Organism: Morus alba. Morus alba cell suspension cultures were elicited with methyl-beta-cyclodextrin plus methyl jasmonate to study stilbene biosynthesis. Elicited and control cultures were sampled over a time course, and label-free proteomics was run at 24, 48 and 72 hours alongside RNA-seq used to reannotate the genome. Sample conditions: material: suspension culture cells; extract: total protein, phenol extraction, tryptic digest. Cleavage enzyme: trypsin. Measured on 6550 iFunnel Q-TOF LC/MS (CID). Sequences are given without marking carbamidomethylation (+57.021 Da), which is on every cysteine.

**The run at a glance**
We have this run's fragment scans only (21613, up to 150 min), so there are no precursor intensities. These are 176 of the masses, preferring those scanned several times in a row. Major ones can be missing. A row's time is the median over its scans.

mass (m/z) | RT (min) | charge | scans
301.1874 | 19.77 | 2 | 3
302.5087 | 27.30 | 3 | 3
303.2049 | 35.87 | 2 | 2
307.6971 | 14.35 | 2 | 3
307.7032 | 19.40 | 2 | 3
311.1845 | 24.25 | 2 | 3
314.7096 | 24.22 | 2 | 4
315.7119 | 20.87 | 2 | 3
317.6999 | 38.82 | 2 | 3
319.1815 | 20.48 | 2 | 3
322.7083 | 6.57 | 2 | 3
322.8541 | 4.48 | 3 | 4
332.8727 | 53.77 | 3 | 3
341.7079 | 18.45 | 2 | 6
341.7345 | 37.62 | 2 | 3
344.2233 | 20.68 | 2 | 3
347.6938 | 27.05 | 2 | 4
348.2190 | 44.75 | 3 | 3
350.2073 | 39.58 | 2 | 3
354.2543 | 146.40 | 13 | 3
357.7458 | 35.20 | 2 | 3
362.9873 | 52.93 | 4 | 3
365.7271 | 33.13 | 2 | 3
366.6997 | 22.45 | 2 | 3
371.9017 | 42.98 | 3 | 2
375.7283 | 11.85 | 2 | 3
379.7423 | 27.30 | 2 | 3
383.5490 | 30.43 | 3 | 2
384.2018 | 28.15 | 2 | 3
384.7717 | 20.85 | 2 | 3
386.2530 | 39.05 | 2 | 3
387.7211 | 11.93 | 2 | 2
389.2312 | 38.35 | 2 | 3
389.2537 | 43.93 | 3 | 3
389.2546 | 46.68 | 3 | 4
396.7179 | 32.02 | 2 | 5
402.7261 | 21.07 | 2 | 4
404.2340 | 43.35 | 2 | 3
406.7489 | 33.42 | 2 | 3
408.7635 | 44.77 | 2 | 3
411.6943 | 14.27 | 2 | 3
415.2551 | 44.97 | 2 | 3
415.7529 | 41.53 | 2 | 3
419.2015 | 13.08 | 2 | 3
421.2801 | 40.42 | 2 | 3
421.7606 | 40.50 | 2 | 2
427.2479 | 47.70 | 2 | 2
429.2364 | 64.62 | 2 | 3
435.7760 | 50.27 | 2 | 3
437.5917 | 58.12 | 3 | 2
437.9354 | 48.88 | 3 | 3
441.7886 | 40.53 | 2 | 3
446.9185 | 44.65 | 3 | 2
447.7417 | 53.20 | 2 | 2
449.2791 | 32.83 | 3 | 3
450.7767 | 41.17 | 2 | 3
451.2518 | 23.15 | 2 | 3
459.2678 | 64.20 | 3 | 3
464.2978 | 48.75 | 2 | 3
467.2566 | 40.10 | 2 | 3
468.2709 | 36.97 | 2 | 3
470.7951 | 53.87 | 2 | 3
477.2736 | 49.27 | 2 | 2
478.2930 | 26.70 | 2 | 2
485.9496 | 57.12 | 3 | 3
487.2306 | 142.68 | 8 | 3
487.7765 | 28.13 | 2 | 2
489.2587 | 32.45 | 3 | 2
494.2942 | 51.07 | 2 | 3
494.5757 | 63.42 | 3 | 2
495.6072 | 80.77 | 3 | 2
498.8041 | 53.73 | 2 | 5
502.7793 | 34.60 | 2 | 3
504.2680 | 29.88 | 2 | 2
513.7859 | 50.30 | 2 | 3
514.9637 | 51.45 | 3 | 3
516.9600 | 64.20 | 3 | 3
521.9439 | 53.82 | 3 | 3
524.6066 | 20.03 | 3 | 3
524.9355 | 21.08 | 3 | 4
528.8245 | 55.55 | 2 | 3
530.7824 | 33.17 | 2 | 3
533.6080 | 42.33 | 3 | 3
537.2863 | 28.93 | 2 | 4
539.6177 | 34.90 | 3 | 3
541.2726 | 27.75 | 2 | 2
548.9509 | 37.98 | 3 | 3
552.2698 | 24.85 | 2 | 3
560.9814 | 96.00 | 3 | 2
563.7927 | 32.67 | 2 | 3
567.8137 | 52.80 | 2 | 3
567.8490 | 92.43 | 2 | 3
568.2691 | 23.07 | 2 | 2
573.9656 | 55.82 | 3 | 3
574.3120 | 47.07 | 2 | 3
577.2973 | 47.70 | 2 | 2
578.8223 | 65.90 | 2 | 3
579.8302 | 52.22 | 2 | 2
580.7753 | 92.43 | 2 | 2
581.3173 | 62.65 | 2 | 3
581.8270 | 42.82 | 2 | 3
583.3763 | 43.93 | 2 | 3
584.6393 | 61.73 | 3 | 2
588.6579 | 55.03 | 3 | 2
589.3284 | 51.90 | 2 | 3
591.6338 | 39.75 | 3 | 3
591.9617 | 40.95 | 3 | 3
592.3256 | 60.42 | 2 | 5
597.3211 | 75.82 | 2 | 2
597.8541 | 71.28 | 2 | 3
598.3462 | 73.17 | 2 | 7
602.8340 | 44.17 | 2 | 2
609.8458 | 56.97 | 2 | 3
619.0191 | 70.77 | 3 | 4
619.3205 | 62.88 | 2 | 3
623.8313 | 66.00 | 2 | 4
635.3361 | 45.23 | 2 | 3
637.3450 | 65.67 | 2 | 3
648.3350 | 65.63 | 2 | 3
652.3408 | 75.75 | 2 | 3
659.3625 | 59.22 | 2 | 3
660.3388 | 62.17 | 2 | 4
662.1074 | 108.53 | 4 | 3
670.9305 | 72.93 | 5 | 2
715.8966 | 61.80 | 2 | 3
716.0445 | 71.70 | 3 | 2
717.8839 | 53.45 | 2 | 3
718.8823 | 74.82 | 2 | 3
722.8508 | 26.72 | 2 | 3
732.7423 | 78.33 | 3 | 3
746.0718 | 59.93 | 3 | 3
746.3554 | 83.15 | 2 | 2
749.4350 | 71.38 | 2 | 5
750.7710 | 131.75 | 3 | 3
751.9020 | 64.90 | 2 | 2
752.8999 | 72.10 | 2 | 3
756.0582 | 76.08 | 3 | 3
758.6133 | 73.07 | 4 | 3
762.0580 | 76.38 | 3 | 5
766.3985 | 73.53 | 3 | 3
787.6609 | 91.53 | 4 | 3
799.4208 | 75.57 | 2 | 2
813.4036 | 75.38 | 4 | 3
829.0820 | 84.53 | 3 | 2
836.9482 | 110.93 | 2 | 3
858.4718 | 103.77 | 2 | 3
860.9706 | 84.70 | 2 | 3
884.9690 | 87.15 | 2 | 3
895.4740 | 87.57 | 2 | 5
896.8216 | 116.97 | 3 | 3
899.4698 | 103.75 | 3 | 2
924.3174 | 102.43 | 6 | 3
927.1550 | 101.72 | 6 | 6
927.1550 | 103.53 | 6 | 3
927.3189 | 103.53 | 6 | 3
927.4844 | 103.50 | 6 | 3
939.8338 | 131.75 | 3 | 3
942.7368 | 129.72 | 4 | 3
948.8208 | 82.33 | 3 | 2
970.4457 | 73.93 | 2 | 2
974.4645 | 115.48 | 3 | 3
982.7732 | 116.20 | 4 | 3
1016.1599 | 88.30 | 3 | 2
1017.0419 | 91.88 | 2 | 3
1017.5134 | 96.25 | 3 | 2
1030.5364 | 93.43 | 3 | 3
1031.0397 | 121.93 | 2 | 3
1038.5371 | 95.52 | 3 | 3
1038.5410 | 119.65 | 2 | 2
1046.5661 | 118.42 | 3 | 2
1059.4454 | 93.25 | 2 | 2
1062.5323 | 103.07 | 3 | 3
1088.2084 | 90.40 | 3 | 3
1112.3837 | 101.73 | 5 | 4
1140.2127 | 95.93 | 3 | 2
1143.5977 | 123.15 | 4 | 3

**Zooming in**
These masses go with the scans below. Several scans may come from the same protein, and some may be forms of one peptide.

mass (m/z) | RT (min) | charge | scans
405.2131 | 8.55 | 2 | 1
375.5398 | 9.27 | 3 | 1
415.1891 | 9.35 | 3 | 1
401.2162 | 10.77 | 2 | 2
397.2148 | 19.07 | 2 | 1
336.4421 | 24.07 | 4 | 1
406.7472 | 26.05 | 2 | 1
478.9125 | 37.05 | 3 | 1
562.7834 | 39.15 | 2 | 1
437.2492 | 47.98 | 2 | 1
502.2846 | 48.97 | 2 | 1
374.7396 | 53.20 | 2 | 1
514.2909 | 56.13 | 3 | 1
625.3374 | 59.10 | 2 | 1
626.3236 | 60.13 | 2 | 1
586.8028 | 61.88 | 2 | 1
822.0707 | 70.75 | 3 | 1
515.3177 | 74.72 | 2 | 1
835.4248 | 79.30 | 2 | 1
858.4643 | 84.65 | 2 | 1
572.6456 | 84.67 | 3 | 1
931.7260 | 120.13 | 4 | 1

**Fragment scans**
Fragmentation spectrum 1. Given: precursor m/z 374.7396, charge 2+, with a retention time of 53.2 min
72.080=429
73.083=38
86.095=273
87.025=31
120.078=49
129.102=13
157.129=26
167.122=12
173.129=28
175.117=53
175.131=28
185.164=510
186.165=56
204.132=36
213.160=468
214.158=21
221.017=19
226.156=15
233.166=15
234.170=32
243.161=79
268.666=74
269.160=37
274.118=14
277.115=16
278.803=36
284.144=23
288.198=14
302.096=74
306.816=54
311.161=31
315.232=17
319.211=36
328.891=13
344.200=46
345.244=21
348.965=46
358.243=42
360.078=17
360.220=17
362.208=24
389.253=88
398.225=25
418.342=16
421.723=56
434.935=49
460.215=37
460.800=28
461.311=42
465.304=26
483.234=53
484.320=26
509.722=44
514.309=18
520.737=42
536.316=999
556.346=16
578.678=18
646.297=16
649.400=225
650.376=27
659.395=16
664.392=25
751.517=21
Top candidate: unidentified

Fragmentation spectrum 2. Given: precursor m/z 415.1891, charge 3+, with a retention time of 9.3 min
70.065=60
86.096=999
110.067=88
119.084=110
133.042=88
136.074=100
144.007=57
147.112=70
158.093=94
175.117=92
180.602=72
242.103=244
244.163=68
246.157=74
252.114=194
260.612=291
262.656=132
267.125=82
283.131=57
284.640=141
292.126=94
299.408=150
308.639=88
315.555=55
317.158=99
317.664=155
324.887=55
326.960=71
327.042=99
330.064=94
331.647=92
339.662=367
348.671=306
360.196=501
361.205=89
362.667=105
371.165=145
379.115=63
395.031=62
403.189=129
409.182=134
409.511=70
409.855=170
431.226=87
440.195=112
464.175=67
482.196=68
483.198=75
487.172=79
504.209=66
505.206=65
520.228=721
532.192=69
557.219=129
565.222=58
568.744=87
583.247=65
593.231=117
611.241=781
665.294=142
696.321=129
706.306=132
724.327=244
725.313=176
Top candidate: AGHTDELCNAR
Match probability: 99%
Protein: acetyl-CoA C-acyltransferase (L484_017921, W9RJR4, Morus notabilis)
Fragment ions: L/I immonium at 86.096, C(cam) immonium at 133.042, y1-NH3 at 158.093, y1 at 175.117, y3++ at 180.602, y2 at 246.157, y4++ at 260.612, y5++ at 317.158, y3 at 360.196, b7++ at 362.667, p-H2O+++ at 409.182, p-NH3+++ at 409.511, b5 at 482.196, y4 at 520.228, a6 at 583.247, b6-H2O at 593.231, b6 at 611.241, b7-H2O at 706.306, b7 at 724.327

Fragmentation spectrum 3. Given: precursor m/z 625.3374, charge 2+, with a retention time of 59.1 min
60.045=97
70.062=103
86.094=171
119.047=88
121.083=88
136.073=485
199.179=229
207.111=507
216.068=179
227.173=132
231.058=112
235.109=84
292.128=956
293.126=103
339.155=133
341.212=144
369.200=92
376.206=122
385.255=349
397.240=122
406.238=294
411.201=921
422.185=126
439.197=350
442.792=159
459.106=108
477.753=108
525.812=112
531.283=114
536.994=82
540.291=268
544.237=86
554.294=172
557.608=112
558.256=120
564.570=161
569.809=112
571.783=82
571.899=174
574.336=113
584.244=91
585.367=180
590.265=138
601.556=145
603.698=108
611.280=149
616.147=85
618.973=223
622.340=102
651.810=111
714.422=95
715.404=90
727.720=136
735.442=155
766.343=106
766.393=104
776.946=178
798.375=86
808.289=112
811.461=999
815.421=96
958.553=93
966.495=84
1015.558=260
Top candidate: YAGFPETVPIR
Match probability: 90%
Protein: acetyl-CoA C-acyltransferase (L484_017921, W9RJR4, Morus notabilis)
Fragment ions: P immonium at 70.062, L/I immonium at 86.094, Y immonium at 136.073, a2 at 207.111, b2 at 235.109, b3 at 292.128, y3 at 385.255, y7++ at 406.238, a4 at 411.201, b4 at 439.197, y5 at 585.367, y6 at 714.422, b7 at 766.343, y7 at 811.461, y8 at 958.553, y9 at 1015.558

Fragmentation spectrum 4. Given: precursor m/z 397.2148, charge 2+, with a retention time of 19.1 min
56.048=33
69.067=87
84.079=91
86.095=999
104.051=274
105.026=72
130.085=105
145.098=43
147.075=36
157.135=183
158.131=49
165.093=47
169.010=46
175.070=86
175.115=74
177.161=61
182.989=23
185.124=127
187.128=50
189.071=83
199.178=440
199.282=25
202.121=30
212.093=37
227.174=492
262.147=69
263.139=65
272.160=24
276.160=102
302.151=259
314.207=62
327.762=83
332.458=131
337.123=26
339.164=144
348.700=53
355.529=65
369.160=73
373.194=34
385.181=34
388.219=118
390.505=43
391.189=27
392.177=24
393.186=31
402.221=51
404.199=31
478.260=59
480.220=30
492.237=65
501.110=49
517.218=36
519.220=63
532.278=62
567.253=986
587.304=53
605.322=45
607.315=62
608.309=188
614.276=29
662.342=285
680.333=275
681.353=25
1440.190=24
Top candidate: ILSSMSR
Match probability: 95%
Protein: inorganic diphosphatase (L484_008915, W9RSX5, Morus notabilis)
Fragment ions: L/I immonium at 86.095, M immonium at 104.051, internal-SS-CO at 147.075, internal-SS at 175.070, y1 at 175.115, a2 at 199.178, b2 at 227.174, y2 at 262.147, b3 at 314.207, y3 at 393.186, y4 at 480.220, b5 at 532.278, y5 at 567.253, y6 at 680.333

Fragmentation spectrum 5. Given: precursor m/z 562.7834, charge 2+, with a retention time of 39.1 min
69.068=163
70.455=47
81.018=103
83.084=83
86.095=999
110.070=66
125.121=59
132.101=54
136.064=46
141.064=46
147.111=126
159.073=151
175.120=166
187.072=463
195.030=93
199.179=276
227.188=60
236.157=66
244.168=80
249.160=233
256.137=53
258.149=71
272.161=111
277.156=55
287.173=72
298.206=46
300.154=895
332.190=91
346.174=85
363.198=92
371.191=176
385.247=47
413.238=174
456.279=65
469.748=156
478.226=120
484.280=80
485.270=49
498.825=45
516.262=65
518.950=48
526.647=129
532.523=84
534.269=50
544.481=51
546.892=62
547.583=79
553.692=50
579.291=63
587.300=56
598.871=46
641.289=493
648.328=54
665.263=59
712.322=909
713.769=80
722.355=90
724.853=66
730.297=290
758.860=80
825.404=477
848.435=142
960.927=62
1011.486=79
Top candidate: DALLAYDSTR
Match probability: 99%
Protein: Annexin (L484_022108, W9QYY2, Morus notabilis)
Fragment ions: L/I immonium at 86.095, a2 at 159.073, y1 at 175.120, b2 at 187.072, a3 at 272.161, b3 at 300.154, y3-NH3 at 346.174, y3 at 363.198, a4 at 385.247, b4 at 413.238, a5 at 456.279, y8++ at 469.748, y4 at 478.226, b5 at 484.280, y5 at 641.289, y6 at 712.322, y7 at 825.404

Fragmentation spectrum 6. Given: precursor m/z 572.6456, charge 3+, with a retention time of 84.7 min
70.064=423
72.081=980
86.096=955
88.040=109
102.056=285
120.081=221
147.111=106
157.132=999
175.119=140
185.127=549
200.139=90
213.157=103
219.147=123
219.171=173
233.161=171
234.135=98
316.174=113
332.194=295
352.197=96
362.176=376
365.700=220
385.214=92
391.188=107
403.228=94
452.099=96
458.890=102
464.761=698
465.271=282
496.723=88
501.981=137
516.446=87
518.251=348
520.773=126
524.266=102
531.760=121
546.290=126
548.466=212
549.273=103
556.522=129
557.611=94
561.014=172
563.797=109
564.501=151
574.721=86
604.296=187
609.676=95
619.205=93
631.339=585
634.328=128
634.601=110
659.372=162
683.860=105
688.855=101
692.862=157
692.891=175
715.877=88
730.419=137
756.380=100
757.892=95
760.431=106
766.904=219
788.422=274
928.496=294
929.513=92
Top candidate: AIFVDLEPTVIDEVR
Match probability: 99%
Protein: Tubulin alpha chain (L484_007755, W9RQM0, Morus notabilis)
Fragment ions: P immonium at 70.064, V immonium at 72.081, L/I immonium at 86.096, D immonium at 88.040, E immonium at 102.056, F immonium at 120.081, a2 at 157.132, y1 at 175.119, b2 at 185.127, internal-VI at 213.157, y5++ at 316.174, b3 at 332.194, y3-H2O at 385.214, y3 at 403.228, y8++ at 464.761, y4 at 518.251, y9-NH3++ at 520.773, b5 at 546.290, y5 at 631.339, y11-H2O++ at 634.328, b6 at 659.372, y12-H2O++ at 683.860, y12++ at 692.862, y6 at 730.419, y13-NH3++ at 757.892, b7 at 788.422, y8 at 928.496

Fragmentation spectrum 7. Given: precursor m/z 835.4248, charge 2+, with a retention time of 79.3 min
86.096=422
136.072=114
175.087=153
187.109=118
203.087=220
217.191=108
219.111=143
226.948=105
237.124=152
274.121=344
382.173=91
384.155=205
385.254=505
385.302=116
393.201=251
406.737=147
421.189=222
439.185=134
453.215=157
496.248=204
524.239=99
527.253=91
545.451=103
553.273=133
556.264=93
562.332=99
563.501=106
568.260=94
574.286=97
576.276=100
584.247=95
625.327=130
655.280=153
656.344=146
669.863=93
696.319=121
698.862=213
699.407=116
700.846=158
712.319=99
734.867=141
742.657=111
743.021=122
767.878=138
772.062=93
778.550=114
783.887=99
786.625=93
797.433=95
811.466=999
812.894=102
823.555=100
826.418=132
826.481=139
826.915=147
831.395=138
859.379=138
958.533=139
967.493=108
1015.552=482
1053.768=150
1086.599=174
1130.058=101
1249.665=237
Compared with scan 3, the neutral mass is about 420.17 Da heavier. Recurring here: that scan's y3, y7, y8 and y9. Shifted by that mass: that scan's b2 to 655.280 (b6 here), b3 to 712.319 (b7 here), b4 to 859.379 (b8 here).
Top candidate: MAAFYAGFPETVPIR
Match probability: 99%
Protein: acetyl-CoA C-acyltransferase (L484_017921, W9RJR4, Morus notabilis)
Fragment ions: L/I immonium at 86.096, a2 at 175.087, b2 at 203.087, internal-AF at 219.111, b3 at 274.121, internal-AFY at 382.173, y3 at 385.254, b4 at 421.189, internal-AAFY at 453.215, b5 at 584.247, y11++ at 625.327, b6 at 655.280, y12++ at 698.862, b7 at 712.319, y7 at 811.466, p-H2O++ at 826.418, p-NH3++ at 826.915, b8 at 859.379, y8 at 958.533, y9 at 1015.552, y10 at 1086.599, y11 at 1249.665

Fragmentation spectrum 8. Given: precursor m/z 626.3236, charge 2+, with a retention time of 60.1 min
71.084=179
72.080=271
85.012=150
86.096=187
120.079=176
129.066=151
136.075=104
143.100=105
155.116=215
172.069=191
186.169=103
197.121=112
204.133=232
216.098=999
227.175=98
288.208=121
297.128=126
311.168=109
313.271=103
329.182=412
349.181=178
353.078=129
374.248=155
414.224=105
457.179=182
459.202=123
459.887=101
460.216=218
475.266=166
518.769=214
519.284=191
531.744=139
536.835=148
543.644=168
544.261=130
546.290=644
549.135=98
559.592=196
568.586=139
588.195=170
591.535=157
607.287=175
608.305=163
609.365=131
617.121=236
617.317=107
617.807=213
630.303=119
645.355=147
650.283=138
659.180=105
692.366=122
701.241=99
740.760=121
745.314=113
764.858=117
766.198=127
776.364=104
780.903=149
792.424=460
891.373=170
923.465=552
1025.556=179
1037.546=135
Top candidate: TNLMFVGDGIGK
Match probability: 99%
Protein: Pectinesterase (L484_011120, W9QFI6, Morus notabilis)
Fragment ions: V immonium at 72.080, L/I immonium at 86.096, F immonium at 120.079, y2 at 204.133, b2 at 216.098, b3-H2O at 311.168, b3 at 329.182, b4 at 460.216, y10++ at 518.769, y6 at 546.290, b5 at 607.287, p-H2O++ at 617.317, p-NH3++ at 617.807, y7 at 645.355, y8 at 792.424, y9 at 923.465

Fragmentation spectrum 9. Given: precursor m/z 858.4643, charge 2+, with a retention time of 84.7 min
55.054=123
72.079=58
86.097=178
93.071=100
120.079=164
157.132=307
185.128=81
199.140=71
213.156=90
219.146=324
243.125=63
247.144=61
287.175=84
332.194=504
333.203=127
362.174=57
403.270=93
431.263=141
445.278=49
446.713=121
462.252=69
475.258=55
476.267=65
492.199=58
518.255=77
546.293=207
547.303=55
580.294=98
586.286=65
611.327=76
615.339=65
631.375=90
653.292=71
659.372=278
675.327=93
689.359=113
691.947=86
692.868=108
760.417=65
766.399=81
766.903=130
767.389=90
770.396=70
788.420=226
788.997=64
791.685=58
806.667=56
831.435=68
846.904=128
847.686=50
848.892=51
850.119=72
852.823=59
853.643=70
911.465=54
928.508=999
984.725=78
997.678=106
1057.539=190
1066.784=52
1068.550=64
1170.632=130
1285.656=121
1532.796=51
The same neutral mass as scan 6, at another charge and at about the same time. The peaks in common include scan 6's b2, b3, b5, b6, b7, y4, y8 and y12++.
Top candidate: AIFVDLEPTVIDEVR
Match probability: 99%
Protein: Tubulin alpha chain (L484_007755, W9RQM0, Morus notabilis)
Fragment ions: V immonium at 72.079, L/I immonium at 86.097, F immonium at 120.079, a2 at 157.132, b2 at 185.128, internal-FV at 247.144, b3 at 332.194, a4 at 403.270, b4 at 431.263, y4 at 518.255, b5 at 546.293, a6 at 631.375, b6 at 659.372, y12++ at 692.868, a7 at 760.417, y13++ at 766.399, y13++ iso1 at 766.903, b7-H2O at 770.396, b7 at 788.420, y8-NH3 at 911.465, y8 at 928.508, y9 at 1057.539, y10 at 1170.632, y11 at 1285.656

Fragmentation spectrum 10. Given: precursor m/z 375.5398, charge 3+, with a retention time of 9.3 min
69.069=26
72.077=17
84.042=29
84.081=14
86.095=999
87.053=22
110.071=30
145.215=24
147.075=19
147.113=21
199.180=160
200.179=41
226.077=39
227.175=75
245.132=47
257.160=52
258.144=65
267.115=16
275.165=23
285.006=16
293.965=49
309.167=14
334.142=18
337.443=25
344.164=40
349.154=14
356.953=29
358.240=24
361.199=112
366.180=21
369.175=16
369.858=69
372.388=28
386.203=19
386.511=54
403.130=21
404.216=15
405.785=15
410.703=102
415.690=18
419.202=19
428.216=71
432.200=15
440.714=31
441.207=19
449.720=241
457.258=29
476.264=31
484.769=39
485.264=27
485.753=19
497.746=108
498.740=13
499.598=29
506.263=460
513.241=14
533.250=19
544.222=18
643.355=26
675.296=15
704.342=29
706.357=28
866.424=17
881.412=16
Top candidate: ILGHK[+43.0058]EEQK
Match probability: 85%
Protein: Dehydrin ERD10 (L484_011671, W9RF95, Morus notabilis)
Fragment ions: K-NH3 immonium at 84.081, L/I immonium at 86.095, H immonium at 110.071, y1 at 147.113, a2 at 199.180, b2 at 227.175, y2-H2O at 257.160, y2-NH3 at 258.144, internal-HK[+43.0058] at 309.167, y5-NH3++ at 344.164, b6++ at 361.199, p-NH3+++ at 369.858, y3-H2O at 386.203, y3 at 404.216, y7-H2O++ at 440.714, y7-NH3++ at 441.207, y7++ at 449.720, y8-NH3++ at 497.746, y8++ at 506.263, y4 at 533.250, y7-NH3 at 881.412

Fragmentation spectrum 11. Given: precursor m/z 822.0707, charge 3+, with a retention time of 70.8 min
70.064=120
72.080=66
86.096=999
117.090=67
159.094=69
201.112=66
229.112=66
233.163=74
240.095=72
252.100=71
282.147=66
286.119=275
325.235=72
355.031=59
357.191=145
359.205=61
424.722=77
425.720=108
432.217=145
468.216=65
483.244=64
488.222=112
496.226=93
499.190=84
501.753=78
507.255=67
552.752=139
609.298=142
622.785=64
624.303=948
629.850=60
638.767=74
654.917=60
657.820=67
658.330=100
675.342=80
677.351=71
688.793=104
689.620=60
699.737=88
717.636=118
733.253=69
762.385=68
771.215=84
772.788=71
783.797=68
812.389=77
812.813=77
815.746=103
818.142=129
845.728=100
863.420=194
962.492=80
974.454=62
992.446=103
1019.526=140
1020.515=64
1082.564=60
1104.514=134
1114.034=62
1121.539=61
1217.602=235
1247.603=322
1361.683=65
Top candidate: IFEQAQNCLLPMGVTSENVASR
Match probability: 90%
Protein: acetyl-CoA C-acyltransferase (L484_017921, W9RJR4, Morus notabilis)
Fragment ions: P immonium at 70.064, V immonium at 72.080, L/I immonium at 86.096, a2 at 233.163, y8++ at 432.217, y10-NH3++ at 501.753, y12++ at 624.303, y6 at 675.342, y7 at 762.385, y8 at 863.420, y9 at 962.492, y10 at 1019.526, b9 at 1104.514, b10 at 1217.602, y12 at 1247.603

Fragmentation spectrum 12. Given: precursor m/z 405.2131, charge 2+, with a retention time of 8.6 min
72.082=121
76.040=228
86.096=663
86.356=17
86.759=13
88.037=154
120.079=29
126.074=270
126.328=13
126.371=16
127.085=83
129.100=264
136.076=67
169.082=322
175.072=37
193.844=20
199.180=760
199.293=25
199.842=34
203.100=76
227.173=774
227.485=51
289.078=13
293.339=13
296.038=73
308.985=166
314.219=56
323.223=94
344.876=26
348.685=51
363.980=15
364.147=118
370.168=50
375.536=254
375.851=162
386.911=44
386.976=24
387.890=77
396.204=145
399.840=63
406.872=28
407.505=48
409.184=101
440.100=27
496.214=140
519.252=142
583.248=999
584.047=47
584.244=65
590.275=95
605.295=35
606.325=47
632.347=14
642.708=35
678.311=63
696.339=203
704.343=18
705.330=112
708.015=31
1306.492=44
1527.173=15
Relative to scan 4, the neutral mass is about 16.00 Da heavier. Shared peaks include scan 4's b2. Shifted by that mass: that scan's y3 to 409.184, y4 to 496.214, y5 to 583.248, y6 to 696.339.
Top candidate: ILSSM[+15.9949]SR
Match probability: 98%
Protein: inorganic diphosphatase (L484_008915, W9RSX5, Morus notabilis)
Fragment ions: L/I immonium at 86.096, internal-SS at 175.072, a2 at 199.180, b2 at 227.173, p-H2O++ at 396.204, y3 at 409.184, y4 at 496.214, y5-CH4SO at 519.252, y5 at 583.248, y6-H2O at 678.311, y6 at 696.339

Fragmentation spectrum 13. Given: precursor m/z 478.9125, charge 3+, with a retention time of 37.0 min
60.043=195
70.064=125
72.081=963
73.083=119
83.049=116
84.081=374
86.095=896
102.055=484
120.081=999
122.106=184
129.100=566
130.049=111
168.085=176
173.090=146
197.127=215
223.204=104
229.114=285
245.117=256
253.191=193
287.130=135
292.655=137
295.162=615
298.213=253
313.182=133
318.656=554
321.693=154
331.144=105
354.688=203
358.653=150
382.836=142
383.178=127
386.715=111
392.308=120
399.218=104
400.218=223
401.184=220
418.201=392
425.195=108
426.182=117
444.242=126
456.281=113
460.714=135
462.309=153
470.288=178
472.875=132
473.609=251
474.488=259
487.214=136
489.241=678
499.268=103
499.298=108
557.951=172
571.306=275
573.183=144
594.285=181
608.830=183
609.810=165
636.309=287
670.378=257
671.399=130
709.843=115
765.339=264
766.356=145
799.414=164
Top candidate: VKVDEVEFANER
Match probability: 90%
Protein: Srp40 C-terminal domain-containing protein (L484_005570, W9R679, Morus notabilis)
Fragment ions: V immonium at 72.081, V immonium iso1 at 73.083, K-NH3 immonium at 84.081, E immonium at 102.055, F immonium at 120.081, y2-NH3 at 287.130, y5++ at 318.656, y6++ at 383.178, b7++ at 400.218, y3-NH3 at 401.184, y3 at 418.201, y4 at 489.241, b5 at 571.306, y5 at 636.309, b6 at 670.378, y6 at 765.339, b7 at 799.414

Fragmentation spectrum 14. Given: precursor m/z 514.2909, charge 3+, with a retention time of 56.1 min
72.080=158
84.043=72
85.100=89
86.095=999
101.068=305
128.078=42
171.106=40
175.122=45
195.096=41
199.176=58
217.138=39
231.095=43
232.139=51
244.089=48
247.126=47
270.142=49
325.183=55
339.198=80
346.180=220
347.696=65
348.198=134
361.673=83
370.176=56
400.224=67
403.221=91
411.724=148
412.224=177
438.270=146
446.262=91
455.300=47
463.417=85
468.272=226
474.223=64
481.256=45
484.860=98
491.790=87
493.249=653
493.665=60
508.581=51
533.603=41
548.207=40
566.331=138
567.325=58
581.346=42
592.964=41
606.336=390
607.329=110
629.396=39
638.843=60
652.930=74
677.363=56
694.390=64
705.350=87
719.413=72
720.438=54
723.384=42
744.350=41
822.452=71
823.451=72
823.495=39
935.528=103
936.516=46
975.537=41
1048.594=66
Top candidate: VPLQQQQLLFNGR
Match probability: 98%
Protein: DNA damage-inducible protein 1 (L484_023749, W9RCT4, Morus notabilis)
Fragment ions: V immonium at 72.080, L/I immonium at 86.095, y1 at 175.122, y2 at 232.139, y4++ at 247.126, y3 at 346.180, b4 at 438.270, y4 at 493.249, b5 at 566.331, y5 at 606.336, b6-NH3 at 677.363, b6 at 694.390, y6 at 719.413, b7 at 822.452, b7 iso1 at 823.451, b8 at 935.528, y8 at 975.537, b9 at 1048.594

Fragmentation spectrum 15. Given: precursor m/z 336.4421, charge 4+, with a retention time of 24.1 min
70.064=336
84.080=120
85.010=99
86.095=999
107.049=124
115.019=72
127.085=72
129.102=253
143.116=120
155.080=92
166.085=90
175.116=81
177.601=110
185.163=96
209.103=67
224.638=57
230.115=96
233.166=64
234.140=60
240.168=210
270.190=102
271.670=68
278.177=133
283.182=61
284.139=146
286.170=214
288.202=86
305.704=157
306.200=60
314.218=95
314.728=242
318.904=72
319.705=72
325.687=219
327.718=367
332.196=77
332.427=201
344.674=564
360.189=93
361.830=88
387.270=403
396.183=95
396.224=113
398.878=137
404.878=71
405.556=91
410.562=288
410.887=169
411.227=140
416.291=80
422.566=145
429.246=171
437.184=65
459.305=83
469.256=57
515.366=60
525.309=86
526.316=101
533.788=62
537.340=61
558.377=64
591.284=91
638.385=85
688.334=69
Top candidate: IK[+43.0058]EKLPGYHSK
Match probability: 40%
Runners-up: [+43.0058]-IKEKLPGYHSK (confidence 25%); IKEK[+43.0058]LPGYHSK (confidence 20%)
Protein: Dehydrin ERD10 (L484_011671, W9RF95, Morus notabilis)
Fragment ions (best match): P immonium at 70.064, K-NH3 immonium at 84.080, L/I immonium at 86.095, y1-H2O at 129.102, y6+++ at 230.115, y2 at 234.140, b4++ at 271.670, y6++ at 344.674, b3-H2O at 396.224, y10+++ at 410.562, b4-NH3 at 525.309, y5 at 591.284, b5-NH3 at 638.385, y6 at 688.334

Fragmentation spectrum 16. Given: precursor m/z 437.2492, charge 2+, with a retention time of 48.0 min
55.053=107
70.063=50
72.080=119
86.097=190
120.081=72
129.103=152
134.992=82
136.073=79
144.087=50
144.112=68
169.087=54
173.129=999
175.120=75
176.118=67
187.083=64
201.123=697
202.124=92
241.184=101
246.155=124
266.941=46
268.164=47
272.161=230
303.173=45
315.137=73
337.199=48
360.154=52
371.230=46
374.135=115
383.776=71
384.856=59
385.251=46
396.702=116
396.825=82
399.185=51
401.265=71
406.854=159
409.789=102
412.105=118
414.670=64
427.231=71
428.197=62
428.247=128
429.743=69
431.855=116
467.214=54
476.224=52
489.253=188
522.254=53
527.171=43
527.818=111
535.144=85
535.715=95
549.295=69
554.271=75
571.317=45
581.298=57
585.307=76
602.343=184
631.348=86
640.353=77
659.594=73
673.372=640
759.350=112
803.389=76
Top candidate: unassigned

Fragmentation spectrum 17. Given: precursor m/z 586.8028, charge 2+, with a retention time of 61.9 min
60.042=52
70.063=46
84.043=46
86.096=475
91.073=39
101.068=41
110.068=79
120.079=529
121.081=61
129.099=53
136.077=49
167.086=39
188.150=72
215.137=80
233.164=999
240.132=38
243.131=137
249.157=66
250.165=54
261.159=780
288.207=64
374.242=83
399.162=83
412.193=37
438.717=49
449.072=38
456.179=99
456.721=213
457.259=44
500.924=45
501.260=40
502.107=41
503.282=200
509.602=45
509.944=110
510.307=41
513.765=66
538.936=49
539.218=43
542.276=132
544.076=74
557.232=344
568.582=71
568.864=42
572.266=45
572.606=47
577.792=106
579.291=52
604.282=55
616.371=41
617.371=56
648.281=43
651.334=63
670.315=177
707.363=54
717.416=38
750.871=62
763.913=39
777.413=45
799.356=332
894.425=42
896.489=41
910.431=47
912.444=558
Top candidate: FLIELTGHGDA
Match probability: 99%
Protein: Annexin (L484_022108, W9QYY2, Morus notabilis)
Fragment ions: E-H2O immonium at 84.043, L/I immonium at 86.096, F immonium at 120.079, F immonium iso1 at 121.081, internal-LT at 215.137, a2 at 233.164, b2 at 261.159, b3 at 374.242, y4 at 399.162, y5 at 456.179, y9++ at 456.721, b4 at 503.282, y6-H2O at 539.218, b10++ at 542.276, y6 at 557.232, p-H2O++ at 577.792, b5 at 616.371, y7 at 670.315, b6 at 717.416, y8 at 799.356, y9-H2O at 894.425, y9 at 912.444

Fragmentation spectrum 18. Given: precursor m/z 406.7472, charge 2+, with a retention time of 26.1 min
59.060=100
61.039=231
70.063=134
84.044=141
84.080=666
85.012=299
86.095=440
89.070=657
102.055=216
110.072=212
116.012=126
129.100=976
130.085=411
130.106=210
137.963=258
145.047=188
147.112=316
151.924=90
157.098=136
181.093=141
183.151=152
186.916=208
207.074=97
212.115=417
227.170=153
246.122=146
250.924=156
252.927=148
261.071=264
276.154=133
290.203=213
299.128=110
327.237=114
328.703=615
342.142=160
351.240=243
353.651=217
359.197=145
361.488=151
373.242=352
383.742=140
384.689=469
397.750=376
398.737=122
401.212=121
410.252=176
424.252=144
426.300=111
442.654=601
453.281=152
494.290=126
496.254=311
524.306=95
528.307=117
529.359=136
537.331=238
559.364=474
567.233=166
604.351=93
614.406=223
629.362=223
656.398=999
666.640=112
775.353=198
Top candidate: [+27.9949]-KPGLLEK
Match probability: 85%
Protein: Dehydrin ERD10 (L484_011671, W9RF95, Morus notabilis)
Fragment ions: P immonium at 70.063, E-H2O immonium at 84.044, K-NH3 immonium at 84.080, L/I immonium at 86.095, E immonium at 102.055, a1 at 129.100, y1-NH3 at 130.085, y1 at 147.112, b1 at 157.098, y2 at 276.154, y6++ at 328.703, p-H2O++ at 397.750, b4 at 424.252, b5 at 537.331, y6 at 656.398

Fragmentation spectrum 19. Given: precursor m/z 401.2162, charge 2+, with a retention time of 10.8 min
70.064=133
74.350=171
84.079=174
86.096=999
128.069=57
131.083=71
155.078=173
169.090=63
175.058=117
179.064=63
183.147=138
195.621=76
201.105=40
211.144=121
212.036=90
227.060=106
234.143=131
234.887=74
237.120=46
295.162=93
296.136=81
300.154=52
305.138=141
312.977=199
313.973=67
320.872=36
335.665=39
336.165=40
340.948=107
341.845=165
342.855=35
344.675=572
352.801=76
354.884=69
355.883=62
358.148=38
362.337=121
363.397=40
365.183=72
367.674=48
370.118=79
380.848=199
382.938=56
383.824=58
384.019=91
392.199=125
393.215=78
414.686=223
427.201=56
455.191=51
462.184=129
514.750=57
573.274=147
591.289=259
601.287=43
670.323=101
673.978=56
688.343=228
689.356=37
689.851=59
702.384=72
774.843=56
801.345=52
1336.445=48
Top candidate: LPGYHSK
Match probability: 75%
Protein: Dehydrin ERD10 (L484_011671, W9RF95, Morus notabilis), if the peptide is right
Fragment ions: P immonium at 70.064, L/I immonium at 86.096, a2 at 183.147, b2 at 211.144, y2 at 234.143, y6-NH3++ at 336.165, y6++ at 344.675, y5-H2O at 573.274, y5 at 591.289, y6 at 688.343

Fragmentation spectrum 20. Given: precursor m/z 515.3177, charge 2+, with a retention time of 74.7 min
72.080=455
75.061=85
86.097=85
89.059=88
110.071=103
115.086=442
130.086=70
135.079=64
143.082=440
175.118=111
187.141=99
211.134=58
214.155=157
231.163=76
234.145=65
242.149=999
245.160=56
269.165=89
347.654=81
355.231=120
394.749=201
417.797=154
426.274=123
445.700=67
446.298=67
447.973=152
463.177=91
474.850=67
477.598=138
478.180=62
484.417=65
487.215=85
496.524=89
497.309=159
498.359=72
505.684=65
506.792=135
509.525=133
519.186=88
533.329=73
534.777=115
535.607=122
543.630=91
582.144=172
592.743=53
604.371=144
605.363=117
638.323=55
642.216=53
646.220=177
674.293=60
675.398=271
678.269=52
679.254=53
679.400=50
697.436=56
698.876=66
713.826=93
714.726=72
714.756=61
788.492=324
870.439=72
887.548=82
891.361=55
Top candidate: [+43.0058]-VVLAASIVSK
Match probability: 90%
Protein: Coatomer subunit delta (L484_018509, W9SBM6, Morus notabilis)
Fragment ions: V immonium at 72.080, L/I immonium at 86.097, a1 at 115.086, y1-NH3 at 130.086, b1 at 143.082, a2 at 214.155, y2 at 234.145, b2 at 242.149, b3 at 355.231, y8++ at 394.749, b4 at 426.274, y4 at 446.298, b5 at 497.309, y5 at 533.329, y6 at 604.371, y7 at 675.398, b7 at 697.436, y8 at 788.492, y9 at 887.548

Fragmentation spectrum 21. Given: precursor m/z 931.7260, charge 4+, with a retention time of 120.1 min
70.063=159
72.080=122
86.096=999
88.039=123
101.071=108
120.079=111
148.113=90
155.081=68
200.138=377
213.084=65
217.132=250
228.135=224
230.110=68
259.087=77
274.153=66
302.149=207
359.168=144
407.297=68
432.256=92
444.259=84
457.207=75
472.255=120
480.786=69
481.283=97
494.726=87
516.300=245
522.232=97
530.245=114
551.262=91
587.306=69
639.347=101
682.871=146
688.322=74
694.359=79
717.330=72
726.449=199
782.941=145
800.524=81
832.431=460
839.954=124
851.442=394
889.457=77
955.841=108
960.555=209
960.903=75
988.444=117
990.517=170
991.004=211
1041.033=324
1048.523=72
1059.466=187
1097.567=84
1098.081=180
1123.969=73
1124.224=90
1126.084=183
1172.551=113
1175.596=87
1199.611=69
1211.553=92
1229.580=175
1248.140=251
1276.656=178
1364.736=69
Top candidate: none found

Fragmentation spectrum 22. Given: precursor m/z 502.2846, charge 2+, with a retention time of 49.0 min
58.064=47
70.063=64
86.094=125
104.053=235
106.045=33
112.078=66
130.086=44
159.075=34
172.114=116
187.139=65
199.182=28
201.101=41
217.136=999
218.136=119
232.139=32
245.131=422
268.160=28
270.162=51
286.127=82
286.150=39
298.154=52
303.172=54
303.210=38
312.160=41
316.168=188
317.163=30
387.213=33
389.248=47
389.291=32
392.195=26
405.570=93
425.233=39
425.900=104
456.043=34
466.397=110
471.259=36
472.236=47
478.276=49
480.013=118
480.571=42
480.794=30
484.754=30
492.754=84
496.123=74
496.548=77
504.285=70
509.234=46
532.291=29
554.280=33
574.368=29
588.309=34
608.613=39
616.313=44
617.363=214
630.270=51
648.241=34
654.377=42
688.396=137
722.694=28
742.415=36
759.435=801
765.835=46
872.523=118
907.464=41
Top candidate: MIAAIDTIR
Match probability: 99%
Protein: chorismate synthase (L484_013413, W9RAG6, Morus notabilis)
Fragment ions: L/I immonium at 86.094, M immonium at 104.053, a2 at 217.136, b2 at 245.131, b3-H2O at 298.154, b3 at 316.168, b4 at 387.213, y3 at 389.248, y4 at 504.285, y5 at 617.363, y6 at 688.396, y7-NH3 at 742.415, y7 at 759.435, y8 at 872.523

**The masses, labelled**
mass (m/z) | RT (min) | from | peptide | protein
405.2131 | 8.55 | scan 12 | ILSSM[+15.9949]SR | inorganic diphosphatase (W9RSX5)
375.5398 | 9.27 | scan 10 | ILGHK[+43.0058]EEQK | Dehydrin ERD10 (W9RF95)
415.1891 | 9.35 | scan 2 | AGHTDELCNAR | acetyl-CoA C-acyltransferase (W9RJR4)
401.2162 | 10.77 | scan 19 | LPGYHSK (uncertain) | Dehydrin ERD10 (W9RF95), if the peptide is right
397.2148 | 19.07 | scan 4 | ILSSMSR | inorganic diphosphatase (W9RSX5)
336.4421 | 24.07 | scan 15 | IK[+43.0058]EKLPGYHSK (site uncertain) | Dehydrin ERD10 (W9RF95)
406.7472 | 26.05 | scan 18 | [+27.9949]-KPGLLEK | Dehydrin ERD10 (W9RF95)
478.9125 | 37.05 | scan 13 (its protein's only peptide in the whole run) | VKVDEVEFANER | Srp40 C-terminal domain-containing protein (W9R679) (rests on one peptide)
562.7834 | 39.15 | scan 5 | DALLAYDSTR | Annexin (W9QYY2)
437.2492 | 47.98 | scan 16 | unknown | -
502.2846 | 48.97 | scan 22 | MIAAIDTIR | chorismate synthase (W9RAG6)
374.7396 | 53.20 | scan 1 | unknown | -
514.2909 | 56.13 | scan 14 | VPLQQQQLLFNGR | DNA damage-inducible protein 1 (W9RCT4)
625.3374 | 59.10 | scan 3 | YAGFPETVPIR | acetyl-CoA C-acyltransferase (W9RJR4)
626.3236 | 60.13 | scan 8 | TNLMFVGDGIGK | Pectinesterase (W9QFI6)
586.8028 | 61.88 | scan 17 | FLIELTGHGDA | Annexin (W9QYY2)
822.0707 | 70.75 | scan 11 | IFEQAQNCLLPMGVTSENVASR | acetyl-CoA C-acyltransferase (W9RJR4)
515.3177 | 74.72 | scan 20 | [+43.0058]-VVLAASIVSK | Coatomer subunit delta (W9SBM6)
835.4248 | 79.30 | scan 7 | MAAFYAGFPETVPIR | acetyl-CoA C-acyltransferase (W9RJR4)
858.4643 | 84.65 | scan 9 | AIFVDLEPTVIDEVR | Tubulin alpha chain (W9RQM0)
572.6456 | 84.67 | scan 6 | AIFVDLEPTVIDEVR | Tubulin alpha chain (W9RQM0)
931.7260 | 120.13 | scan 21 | unknown | -

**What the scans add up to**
- Scans 2, 3, 7 and 11: 4 peptides of acetyl-CoA C-acyltransferase (L484_017921, W9RJR4, Morus notabilis). These scans cover residues 120-134, 187-208 and 441-451 of its 464 residues.
- Scans 5 and 17: 2 peptides of Annexin (L484_022108, W9QYY2, Morus notabilis). These scans cover residues 88-97 and 306-316 of its 316 residues.
- Scans 10, 15 and 18: 3 peptides of Dehydrin ERD10 (L484_011671, W9RF95, Morus notabilis). These scans cover residues 94-100, 136-144 and 226-236 of its 252 residues. Scan 19 may belong here too.